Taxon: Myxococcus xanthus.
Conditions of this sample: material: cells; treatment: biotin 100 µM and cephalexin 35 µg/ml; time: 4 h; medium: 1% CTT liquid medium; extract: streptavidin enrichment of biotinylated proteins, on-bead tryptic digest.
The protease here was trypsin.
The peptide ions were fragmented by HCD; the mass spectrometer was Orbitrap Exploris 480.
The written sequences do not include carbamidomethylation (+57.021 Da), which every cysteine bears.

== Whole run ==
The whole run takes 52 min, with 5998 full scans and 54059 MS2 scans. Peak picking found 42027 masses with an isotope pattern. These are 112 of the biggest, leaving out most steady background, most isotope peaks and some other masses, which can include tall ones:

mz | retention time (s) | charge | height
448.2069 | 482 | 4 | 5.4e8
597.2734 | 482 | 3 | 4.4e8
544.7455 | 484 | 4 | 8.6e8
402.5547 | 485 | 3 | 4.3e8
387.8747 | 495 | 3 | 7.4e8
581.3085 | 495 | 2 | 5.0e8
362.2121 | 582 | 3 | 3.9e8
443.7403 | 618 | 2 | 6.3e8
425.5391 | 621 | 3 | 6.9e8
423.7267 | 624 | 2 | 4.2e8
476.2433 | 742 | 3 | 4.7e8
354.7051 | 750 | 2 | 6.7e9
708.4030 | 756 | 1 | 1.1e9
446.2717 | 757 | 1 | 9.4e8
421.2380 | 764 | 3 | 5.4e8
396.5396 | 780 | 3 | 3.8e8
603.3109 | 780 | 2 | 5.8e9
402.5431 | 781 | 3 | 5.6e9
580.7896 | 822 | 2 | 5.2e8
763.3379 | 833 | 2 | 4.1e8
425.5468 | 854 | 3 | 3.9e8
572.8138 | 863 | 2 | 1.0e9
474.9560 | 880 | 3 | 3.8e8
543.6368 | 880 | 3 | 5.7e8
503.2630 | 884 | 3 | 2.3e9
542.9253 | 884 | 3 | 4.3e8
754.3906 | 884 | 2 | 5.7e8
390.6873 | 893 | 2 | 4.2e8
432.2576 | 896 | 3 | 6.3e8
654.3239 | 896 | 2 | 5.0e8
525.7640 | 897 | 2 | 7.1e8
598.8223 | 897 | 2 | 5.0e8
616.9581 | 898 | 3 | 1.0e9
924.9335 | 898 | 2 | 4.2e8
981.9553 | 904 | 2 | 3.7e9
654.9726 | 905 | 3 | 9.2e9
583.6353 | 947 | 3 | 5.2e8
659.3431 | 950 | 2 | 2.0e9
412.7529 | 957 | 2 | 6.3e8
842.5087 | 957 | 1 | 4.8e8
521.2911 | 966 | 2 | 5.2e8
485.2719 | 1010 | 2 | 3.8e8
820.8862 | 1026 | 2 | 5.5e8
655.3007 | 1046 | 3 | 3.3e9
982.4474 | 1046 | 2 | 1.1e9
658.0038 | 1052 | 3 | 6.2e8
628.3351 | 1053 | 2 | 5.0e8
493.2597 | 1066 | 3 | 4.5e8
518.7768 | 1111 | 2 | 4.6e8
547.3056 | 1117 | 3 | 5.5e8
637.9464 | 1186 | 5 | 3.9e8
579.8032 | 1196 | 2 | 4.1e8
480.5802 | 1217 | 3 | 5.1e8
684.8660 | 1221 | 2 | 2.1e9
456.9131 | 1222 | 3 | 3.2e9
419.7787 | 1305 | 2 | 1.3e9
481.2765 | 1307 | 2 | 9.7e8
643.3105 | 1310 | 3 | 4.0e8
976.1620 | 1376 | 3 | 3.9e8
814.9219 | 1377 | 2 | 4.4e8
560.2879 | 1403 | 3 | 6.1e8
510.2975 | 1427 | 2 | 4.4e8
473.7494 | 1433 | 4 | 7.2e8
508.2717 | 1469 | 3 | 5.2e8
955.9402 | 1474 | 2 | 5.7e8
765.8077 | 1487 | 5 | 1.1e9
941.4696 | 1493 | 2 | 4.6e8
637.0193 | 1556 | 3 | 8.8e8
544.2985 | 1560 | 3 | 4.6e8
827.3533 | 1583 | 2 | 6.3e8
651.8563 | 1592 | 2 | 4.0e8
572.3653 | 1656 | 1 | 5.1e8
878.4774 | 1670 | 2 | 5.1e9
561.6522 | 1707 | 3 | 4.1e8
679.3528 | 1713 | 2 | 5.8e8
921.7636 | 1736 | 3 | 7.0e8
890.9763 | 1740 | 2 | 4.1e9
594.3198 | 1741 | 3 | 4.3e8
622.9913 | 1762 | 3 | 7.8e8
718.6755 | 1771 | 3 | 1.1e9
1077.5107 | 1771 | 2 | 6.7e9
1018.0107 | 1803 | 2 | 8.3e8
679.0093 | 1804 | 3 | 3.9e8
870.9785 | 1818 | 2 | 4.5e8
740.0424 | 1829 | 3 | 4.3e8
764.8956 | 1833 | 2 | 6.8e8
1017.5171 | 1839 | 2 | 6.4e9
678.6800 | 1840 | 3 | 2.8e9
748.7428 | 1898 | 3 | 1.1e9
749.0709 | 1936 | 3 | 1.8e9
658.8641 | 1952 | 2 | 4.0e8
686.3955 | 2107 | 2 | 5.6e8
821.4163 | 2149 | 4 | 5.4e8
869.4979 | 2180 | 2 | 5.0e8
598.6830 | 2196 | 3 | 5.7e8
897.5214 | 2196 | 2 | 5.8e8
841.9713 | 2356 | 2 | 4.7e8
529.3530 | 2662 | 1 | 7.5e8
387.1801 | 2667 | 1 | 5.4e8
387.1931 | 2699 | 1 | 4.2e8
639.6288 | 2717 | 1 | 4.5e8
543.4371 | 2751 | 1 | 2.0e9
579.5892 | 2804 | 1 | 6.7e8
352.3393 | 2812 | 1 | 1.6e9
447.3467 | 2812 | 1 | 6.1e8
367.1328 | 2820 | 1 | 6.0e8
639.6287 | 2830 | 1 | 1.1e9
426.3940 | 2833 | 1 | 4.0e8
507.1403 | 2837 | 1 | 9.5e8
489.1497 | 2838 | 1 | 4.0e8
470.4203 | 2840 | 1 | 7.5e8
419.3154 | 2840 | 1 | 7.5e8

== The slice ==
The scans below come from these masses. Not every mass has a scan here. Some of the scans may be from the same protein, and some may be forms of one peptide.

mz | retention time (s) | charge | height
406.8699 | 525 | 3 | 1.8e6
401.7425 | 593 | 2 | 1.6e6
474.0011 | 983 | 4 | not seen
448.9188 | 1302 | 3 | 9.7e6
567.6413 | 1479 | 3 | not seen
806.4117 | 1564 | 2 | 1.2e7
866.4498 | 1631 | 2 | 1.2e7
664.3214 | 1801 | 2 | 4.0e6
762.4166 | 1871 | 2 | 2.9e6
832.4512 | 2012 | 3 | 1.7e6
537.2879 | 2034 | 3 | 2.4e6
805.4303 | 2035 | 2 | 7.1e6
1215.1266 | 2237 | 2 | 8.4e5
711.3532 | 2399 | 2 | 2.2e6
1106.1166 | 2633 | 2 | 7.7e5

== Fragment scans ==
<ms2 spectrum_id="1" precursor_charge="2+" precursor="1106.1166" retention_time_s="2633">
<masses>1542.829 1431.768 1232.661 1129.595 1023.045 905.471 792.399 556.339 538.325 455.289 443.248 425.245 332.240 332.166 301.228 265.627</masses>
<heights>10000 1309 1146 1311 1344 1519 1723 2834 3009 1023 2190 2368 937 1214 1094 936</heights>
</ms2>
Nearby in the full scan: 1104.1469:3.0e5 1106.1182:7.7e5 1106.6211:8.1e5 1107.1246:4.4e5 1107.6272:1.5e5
Assignments: y6 = 792.40; y7 = 905.47; y10 = 1232.66; y13 = 1542.83; b4 = 443.25; b5 = 556.34; b4-H2O = 425.25; b5-H2O = 538.33
First choice: IDLTLIPNVVIDLPYIDER
Estimated probability: 0.90

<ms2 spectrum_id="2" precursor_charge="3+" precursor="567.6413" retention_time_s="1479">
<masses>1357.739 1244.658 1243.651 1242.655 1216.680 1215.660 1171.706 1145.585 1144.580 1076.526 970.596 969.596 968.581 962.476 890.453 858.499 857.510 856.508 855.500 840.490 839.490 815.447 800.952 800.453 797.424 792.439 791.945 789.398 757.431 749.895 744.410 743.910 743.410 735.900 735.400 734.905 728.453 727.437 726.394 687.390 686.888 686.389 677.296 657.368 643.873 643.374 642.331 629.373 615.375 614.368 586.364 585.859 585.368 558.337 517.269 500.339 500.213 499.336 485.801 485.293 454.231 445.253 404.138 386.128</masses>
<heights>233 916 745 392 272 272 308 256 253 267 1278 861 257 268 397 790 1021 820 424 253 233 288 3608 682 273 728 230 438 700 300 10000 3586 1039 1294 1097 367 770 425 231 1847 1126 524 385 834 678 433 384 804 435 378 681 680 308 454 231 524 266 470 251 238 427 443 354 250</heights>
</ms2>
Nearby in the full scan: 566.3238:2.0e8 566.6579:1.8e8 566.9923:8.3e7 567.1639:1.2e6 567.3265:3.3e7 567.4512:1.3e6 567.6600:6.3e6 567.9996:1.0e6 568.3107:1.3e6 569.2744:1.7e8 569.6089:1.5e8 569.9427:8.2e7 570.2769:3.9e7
Assignments: y4 = 445.25; y5 = 558.34; y6 = 629.37; y7 = 757.43; b6 = 657.37
First choice: RLSATQWTQAIQAAR
Estimated probability: 0.90

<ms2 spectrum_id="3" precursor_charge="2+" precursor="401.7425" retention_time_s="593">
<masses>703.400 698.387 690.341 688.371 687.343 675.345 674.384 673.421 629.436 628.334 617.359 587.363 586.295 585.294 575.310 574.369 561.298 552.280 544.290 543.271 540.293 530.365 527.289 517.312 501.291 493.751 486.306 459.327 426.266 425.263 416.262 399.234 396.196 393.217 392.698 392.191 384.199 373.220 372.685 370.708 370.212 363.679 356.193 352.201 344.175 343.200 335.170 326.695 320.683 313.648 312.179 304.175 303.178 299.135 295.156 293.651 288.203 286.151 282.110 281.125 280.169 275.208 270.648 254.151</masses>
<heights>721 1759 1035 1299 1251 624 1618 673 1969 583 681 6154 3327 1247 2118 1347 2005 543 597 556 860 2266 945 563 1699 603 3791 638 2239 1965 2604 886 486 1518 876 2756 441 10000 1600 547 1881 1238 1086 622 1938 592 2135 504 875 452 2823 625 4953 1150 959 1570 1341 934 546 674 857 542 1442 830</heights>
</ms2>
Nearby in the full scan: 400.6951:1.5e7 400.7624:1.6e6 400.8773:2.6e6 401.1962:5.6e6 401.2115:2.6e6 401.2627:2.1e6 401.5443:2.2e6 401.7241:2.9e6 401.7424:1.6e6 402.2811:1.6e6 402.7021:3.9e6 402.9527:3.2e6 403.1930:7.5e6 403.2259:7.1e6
Assignments: y5 = 575.31; y6 = 674.38; b3 = 343.20
First choice: KVDLATR
Estimated probability: 0.90

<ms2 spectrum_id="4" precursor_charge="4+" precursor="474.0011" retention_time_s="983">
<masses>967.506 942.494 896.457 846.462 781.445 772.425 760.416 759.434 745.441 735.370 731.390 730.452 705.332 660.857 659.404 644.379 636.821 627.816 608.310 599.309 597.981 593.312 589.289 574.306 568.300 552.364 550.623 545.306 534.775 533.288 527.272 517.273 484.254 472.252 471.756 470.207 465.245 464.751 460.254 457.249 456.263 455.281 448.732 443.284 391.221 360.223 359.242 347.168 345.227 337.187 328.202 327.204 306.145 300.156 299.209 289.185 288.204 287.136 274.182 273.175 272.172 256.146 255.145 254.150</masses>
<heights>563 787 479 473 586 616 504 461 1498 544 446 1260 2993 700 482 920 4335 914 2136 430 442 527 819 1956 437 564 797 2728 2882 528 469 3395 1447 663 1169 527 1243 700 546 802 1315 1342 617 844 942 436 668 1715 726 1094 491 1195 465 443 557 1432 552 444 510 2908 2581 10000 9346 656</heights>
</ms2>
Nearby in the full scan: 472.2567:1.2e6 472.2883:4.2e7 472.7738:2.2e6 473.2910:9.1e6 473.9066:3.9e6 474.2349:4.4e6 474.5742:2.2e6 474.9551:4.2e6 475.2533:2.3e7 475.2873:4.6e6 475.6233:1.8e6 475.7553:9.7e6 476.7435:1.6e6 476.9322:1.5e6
Assignments: y3 = 345.23; y5 = 545.31; y9 = 942.49; y9^2+ = 471.76; y12^2+ = 660.86; y15^3+ = 550.62; y16^3+ = 574.31; y17^2+ = 896.46; y17^3+ = 597.98; y3-NH3 = 328.20; y4-H2O = 456.26; y4-NH3 = 457.25; y10-NH3^2+ = 527.27
First choice: TAASLEHLQPGDKAELGR
Estimated probability: 0.90

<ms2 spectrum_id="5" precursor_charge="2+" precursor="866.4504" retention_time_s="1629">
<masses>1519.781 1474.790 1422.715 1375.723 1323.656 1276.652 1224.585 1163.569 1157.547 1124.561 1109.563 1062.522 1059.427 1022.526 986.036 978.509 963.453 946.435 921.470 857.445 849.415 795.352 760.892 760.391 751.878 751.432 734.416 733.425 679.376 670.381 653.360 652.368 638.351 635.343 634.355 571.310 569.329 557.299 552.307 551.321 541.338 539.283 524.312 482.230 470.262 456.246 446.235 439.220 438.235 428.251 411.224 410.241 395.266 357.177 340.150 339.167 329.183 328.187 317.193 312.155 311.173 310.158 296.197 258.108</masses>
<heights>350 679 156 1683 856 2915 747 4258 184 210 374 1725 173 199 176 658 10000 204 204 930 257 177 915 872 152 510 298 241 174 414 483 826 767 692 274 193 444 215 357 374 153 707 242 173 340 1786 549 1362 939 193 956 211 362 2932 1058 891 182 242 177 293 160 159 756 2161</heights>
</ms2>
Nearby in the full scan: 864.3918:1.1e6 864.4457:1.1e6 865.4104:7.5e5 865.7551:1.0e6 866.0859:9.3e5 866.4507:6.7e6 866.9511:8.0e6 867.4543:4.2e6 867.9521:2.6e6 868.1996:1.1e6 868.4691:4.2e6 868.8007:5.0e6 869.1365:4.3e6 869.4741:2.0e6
Assignments: y3 = 317.19; y4 = 446.24; y9 = 963.45; y9^2+ = 482.23; y10 = 1062.52; y11 = 1163.57; y12 = 1276.65; y13 = 1375.72; y14 = 1474.79; b2 = 258.11; b3 = 357.18; b4 = 456.25; b5 = 569.33; b6 = 670.38; y9-NH3 = 946.44; b3-H2O = 339.17; b3-NH3 = 340.15; b4-H2O = 438.24; b4-NH3 = 439.22; b5-H2O = 551.32; b5-NH3 = 552.31; b6-H2O = 652.37; b7-H2O = 751.43; a3 = 329.18; a4 = 428.25; a5 = 541.34; parent-H2O^2+ = 857.45; internal-EVV = 328.19
First choice: QEVVITVPASFDEAAR
Estimated probability: 0.99

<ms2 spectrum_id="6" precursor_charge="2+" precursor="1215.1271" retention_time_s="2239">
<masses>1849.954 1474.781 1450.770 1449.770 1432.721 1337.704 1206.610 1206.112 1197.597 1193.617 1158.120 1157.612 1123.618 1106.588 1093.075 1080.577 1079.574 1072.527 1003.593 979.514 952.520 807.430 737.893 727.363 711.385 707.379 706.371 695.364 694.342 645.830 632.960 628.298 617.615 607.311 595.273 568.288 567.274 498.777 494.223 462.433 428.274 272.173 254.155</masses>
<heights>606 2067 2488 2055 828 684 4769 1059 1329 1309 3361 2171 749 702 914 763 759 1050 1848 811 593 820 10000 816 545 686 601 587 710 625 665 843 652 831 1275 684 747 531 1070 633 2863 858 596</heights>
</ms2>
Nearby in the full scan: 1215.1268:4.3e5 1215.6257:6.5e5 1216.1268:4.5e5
Assignments: y2 = 272.17; y3 = 428.27; y6 = 711.39; y10 = 1123.62; y13 = 1474.78; y13^2+ = 737.89; y20^2+ = 1093.08; y21^2+ = 1157.61; b6 = 628.30; b7 = 727.36; y10-NH3 = 1106.59; parent-H2O^2+ = 1206.11; parent-NH3^2+ = 1206.61; y21^2+ isotope = 1158.12
First choice: DEAQALVLDGFFPLTTPADRPR
Estimated probability: 0.90

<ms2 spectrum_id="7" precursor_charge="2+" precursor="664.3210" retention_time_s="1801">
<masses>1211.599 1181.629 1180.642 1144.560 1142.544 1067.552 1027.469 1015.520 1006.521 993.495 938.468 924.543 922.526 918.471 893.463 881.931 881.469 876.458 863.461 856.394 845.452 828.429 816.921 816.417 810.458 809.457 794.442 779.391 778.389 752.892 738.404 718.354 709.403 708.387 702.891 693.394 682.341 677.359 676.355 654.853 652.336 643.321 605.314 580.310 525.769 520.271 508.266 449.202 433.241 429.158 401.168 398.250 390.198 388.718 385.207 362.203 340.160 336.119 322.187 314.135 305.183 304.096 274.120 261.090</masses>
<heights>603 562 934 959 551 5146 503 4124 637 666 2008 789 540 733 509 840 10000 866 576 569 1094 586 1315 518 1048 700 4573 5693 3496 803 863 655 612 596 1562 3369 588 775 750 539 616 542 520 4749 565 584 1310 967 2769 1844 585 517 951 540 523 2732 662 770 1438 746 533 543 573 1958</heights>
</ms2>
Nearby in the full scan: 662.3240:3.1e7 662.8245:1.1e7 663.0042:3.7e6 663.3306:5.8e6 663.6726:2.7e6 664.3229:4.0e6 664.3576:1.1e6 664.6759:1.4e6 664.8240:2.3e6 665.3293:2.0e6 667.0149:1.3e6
Assignments: y3 = 305.18; y4 = 362.20; y5 = 433.24; y6 = 580.31; y7 = 693.39; y8 = 794.44; y9 = 881.47; y10 = 1067.55; b2 = 261.09; y8-H2O^2+ = 388.72; y9-H2O = 863.46; y10-NH3^2+ = 525.77; b3-H2O = 429.16; internal-WS = 274.12
First choice: EMWSTLFAGASK
Estimated probability: 0.99

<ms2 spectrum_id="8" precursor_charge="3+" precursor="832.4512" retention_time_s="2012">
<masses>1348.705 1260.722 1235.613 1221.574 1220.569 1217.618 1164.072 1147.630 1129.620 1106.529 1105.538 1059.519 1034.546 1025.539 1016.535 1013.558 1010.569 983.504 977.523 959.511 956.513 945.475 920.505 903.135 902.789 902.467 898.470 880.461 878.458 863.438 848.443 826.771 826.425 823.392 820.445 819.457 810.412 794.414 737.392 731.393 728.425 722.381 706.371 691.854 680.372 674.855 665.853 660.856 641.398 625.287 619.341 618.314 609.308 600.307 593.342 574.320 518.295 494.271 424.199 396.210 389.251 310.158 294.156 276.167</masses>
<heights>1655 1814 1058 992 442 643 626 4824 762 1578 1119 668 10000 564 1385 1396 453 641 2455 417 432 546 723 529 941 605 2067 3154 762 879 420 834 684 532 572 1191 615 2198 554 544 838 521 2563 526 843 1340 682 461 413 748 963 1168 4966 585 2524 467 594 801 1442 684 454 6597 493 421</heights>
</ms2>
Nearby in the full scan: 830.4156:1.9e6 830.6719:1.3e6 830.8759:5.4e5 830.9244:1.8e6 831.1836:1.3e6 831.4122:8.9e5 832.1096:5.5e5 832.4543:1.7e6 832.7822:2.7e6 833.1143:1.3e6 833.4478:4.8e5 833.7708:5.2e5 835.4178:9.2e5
Assignments: y2 = 276.17; y3 = 389.25; y4 = 518.30; y5 = 619.34; y6 = 706.37; y7 = 819.46; y8 = 920.51; y9 = 977.52; y10 = 1034.55; y11 = 1147.63; y11^2+ = 574.32; y12 = 1260.72; b3 = 294.16; b5 = 494.27; b6 = 593.34; b7 = 680.37; b8 = 737.39; b9 = 794.41; b11 = 1235.61; b11^2+ = 618.31; b12 = 1348.71; b12^2+ = 674.86; b13^2+ = 731.39; y9-H2O = 959.51; y10-H2O = 1016.54; y11-H2O = 1129.62; b10-H2O = 863.44; b11-H2O = 1217.62; b11-H2O^2+ = 609.31; b12-H2O^2+ = 665.85; parent-NH3^3+ = 826.77
First choice: HGVSLVSGGSK[Biotin]LLGGTLSTELTR
Estimated probability: 0.90

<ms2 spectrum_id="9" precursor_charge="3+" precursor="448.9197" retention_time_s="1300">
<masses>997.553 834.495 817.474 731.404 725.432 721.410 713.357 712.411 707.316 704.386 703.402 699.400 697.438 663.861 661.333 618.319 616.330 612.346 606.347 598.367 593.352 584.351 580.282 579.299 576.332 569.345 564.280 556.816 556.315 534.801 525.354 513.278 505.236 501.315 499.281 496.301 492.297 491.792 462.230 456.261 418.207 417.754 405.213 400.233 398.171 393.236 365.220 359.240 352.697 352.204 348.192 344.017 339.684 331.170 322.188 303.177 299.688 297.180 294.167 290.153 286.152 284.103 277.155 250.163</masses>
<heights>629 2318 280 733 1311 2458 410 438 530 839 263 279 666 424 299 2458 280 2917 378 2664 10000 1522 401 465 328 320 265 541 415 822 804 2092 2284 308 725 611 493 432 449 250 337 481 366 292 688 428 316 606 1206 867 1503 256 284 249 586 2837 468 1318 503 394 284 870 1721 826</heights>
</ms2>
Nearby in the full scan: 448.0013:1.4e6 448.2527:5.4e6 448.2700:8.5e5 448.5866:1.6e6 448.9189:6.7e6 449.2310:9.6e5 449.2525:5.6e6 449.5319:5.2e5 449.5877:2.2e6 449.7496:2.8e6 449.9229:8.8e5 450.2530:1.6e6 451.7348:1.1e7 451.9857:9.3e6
Assignments: y3 = 359.24; y4 = 496.30; y5 = 593.35; y5^2+ = 297.18; y6 = 721.41; y7 = 834.50; y7^2+ = 417.75; y8 = 997.55; y8^2+ = 499.28; y9^2+ = 534.80; y10^2+ = 616.33; b2 = 277.16; b3 = 348.19; y6-NH3 = 704.39; y6-NH3^2+ = 352.70; y7-NH3 = 817.47; internal-HLA = 322.19; internal-YAY = 398.17; internal-YLQ = 405.21
First choice: LYAYLQPHLAR
Estimated probability: 0.99
Probable second peptide in the scan: RGEIGVILSDQR (3+, m/z 448.25): y2 = 303.18; y3 = 418.21; y4 = 505.24; b5 = 513.28; b6 = 612.35; y5 = 618.32; b7 = 725.43; y6 = 731.40

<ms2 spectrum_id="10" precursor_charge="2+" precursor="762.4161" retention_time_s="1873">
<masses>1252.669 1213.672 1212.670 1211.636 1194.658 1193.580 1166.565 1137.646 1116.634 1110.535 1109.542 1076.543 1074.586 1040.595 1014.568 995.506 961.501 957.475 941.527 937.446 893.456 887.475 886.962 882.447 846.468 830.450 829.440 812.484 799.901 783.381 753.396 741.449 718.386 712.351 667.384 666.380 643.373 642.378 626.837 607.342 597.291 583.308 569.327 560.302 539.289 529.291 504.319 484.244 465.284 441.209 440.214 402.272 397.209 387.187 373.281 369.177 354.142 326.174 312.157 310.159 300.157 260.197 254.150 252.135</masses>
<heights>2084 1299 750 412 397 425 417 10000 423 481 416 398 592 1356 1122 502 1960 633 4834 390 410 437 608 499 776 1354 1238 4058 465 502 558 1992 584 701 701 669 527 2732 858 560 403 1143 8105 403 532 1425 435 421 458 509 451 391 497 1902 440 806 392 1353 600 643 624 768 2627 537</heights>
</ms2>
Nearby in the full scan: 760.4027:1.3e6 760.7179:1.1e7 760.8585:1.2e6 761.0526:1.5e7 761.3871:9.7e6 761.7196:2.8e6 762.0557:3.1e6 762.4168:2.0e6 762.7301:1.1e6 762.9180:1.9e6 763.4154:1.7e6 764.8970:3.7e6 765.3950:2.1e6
Assignments: y2 = 529.29; y3 = 642.38; y4 = 741.45; y5 = 812.48; y6 = 941.53; y7 = 1040.60; y8 = 1137.65; y8^2+ = 569.33; y9 = 1252.67; y9^2+ = 626.84; b4 = 387.19; b5 = 484.24; b6 = 583.31; b7 = 712.35; b8 = 783.38; b9 = 882.45; b3-H2O = 254.15; b4-H2O = 369.18; internal-VEA = 300.16; internal-DPV = 312.16; internal-PVEA = 397.21
First choice: GTLDPVEAVLK[Biotin]R
Estimated probability: 0.90

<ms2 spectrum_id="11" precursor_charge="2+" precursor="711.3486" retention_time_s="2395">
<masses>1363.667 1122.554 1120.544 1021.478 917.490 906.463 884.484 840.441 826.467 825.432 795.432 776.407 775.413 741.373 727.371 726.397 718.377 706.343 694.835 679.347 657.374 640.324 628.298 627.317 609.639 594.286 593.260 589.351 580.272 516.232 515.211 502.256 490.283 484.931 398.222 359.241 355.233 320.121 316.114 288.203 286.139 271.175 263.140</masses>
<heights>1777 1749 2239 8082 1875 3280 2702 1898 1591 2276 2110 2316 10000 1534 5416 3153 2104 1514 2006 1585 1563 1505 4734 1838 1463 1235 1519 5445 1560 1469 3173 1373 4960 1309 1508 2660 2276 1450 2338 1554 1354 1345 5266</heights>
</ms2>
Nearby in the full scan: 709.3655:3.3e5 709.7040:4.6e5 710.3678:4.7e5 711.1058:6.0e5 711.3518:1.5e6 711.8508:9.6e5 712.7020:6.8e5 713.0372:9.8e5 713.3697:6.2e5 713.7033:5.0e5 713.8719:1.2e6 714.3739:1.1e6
Assignments: y2 = 263.14; b3 = 316.11; b5 = 515.21; b6 = 628.30; b7 = 727.37; b8 = 840.44; y7-H2O = 776.41; internal-LDG = 286.14
First choice: DEAQALVLDGFFP
Estimated probability: 0.99

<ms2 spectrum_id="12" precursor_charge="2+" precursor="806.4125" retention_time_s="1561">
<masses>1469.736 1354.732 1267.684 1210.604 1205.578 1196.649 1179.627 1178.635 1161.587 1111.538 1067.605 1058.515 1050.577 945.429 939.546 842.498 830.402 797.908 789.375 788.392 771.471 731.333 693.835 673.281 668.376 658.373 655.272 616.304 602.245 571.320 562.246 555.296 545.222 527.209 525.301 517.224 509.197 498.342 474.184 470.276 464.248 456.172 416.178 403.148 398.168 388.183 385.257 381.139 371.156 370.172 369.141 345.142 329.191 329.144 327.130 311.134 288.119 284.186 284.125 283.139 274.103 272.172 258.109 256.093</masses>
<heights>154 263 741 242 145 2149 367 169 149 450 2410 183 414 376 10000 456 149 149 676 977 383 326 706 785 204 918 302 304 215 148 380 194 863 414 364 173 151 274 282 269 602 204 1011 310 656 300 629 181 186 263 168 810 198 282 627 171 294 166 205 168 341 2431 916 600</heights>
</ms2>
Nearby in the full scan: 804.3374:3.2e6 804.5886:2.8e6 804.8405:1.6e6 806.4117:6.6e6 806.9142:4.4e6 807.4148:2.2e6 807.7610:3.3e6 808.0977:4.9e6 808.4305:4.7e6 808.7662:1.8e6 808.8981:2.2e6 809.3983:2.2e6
Assignments: y2 = 272.17; y3 = 385.26; y4 = 498.34; y5 = 658.37; y7 = 842.50; y8 = 939.55; y8^2+ = 470.28; y9 = 1067.61; y10 = 1196.65; y11 = 1267.68; y13 = 1469.74; b3 = 258.11; b4 = 345.14; b5 = 416.18; b6 = 545.22; b7 = 673.28; y9-NH3 = 1050.58; y10-H2O = 1178.64; y10-NH3 = 1179.63; b4-H2O = 327.13; b5-H2O = 398.17; b6-H2O = 527.21; b7-H2O = 655.27; a5 = 388.18; a6 = 517.22; internal-ADS-H2O = 256.09; internal-ADS = 274.10; internal-SAE = 288.12; internal-AEQ-H2O = 311.13; internal-AEQ = 329.14; internal-DSAE = 403.15; internal-PALCL = 555.30
First choice: AADSAEQPALCLIPR
Estimated probability: 0.99

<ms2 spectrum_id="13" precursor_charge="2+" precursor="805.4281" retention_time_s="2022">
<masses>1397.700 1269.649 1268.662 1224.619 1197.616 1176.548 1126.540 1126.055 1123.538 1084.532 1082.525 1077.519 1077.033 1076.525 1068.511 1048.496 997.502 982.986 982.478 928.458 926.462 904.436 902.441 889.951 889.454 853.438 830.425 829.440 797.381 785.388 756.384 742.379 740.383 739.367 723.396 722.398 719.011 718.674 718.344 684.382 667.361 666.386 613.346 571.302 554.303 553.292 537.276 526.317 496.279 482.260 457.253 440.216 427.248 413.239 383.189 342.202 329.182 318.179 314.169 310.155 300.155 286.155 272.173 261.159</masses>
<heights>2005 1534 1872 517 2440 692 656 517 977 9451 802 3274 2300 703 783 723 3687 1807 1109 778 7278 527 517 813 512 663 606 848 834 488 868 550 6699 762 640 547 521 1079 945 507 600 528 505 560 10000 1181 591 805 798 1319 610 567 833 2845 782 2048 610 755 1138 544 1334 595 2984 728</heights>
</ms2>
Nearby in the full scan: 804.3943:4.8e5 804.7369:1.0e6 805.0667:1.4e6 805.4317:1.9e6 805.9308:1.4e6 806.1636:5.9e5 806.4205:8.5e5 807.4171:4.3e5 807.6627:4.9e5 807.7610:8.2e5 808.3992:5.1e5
Assignments: y2 = 272.17; y4 = 457.25; y5 = 554.30; y6 = 740.38; y7 = 926.46; y8 = 997.50; y9 = 1084.53; y10 = 1197.62; y11 = 1268.66; y12 = 1397.70; b3 = 342.20; b4 = 413.24; b5 = 526.32; y5-NH3 = 537.28; b7-H2O = 666.39; internal-VEA = 300.16; internal-EAL = 314.17
First choice: LVEALSAWWPNAPR
Estimated probability: 0.99

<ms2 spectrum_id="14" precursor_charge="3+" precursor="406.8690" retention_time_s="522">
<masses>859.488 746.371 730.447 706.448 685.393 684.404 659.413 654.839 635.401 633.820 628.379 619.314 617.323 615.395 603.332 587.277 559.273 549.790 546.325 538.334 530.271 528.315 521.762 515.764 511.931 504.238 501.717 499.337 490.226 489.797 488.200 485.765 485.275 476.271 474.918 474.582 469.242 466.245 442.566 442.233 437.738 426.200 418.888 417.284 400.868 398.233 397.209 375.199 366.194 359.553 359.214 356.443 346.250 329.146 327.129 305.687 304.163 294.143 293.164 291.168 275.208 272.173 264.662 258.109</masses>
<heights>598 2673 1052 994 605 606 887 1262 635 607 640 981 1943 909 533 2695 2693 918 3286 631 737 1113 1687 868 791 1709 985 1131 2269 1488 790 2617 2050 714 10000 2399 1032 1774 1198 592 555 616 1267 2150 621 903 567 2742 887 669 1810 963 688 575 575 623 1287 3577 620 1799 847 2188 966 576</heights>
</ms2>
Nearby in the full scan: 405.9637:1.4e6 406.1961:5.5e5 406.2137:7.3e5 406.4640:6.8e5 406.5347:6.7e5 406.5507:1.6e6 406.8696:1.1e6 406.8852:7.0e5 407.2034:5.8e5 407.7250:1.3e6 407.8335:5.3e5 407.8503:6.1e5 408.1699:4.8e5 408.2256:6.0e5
Assignments: y2 = 304.16; y3 = 375.20; y4 = 504.24; y5 = 617.32; y6 = 746.37; y7^2+ = 437.74; y8^2+ = 466.25; y10^2+ = 559.27; y9-H2O^2+ = 521.76; b4-H2O = 327.13; parent-H2O^3+ = 400.87
First choice: TGEGKELEAER
Estimated probability: 0.99
Probable second peptide in the scan: TEQEAIEAAKK (3+, m/z 406.55): y2 = 275.21; y4 = 417.28; b4 = 488.20; y5 = 546.33; y6 = 659.41; y7 = 730.45; y8 = 859.49

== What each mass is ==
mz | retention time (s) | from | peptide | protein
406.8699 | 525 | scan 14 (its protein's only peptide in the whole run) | TGEGKELEAER | Acyl-CoA dehydrogenase (A0A7Y4ILI0) (rests on one peptide)
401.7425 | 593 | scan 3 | KVDLATR | stkORF673
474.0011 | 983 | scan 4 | TAASLEHLQPGDKAELGR | Heat shock protein 70 family protein (Q1D1K0)
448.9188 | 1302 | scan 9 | LYAYLQPHLAR | Heat shock protein 70 family protein (Q1D1K0)
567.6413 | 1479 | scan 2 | RLSATQWTQAIQAAR | Heat shock protein 70 family protein (Q1D1K0)
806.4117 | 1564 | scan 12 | AADSAEQPALCLIPR | Heat shock protein 70 family protein (Q1D1K0)
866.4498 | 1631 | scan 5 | QEVVITVPASFDEAAR | Heat shock protein 70 family protein (Q1D1K0)
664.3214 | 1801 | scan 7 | EMWSTLFAGASK | Heat shock protein 70 family protein (Q1D1K0)
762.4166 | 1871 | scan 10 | GTLDPVEAVLK[Biotin]R | stkORF673
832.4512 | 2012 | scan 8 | HGVSLVSGGSK[Biotin]LLGGTLSTELTR | Heat shock protein 70 family protein (Q1D1K0)
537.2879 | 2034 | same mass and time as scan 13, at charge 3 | LVEALSAWWPNAPR | Heat shock protein 70 family protein (Q1D1K0)
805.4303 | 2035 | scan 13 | LVEALSAWWPNAPR | Heat shock protein 70 family protein (Q1D1K0)
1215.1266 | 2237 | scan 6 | DEAQALVLDGFFPLTTPADRPR | Heat shock protein 70 family protein (Q1D1K0)
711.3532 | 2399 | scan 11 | DEAQALVLDGFFP | Heat shock protein 70 family protein (Q1D1K0)
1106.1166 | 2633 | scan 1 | IDLTLIPNVVIDLPYIDER | stkORF673

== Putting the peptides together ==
- Scans 1, 3 and 10: 3 peptides of Uncharacterized protein stkORF673 (stkORF673, P96552). These scans cover residues 258-276, 477-483 and 626-637 of its 673 residues.
- Scans 2, 4, 5, 6, 7, 8, 9, 11, 12 and 13: 10 peptides of Heat shock protein 70 family protein (MXAN_5323, Q1D1K0). These scans cover residues 153-168, 274-288, 303-347, 418-431, 477-491, 658-669, 743-753 and 779-796 of its 925 residues.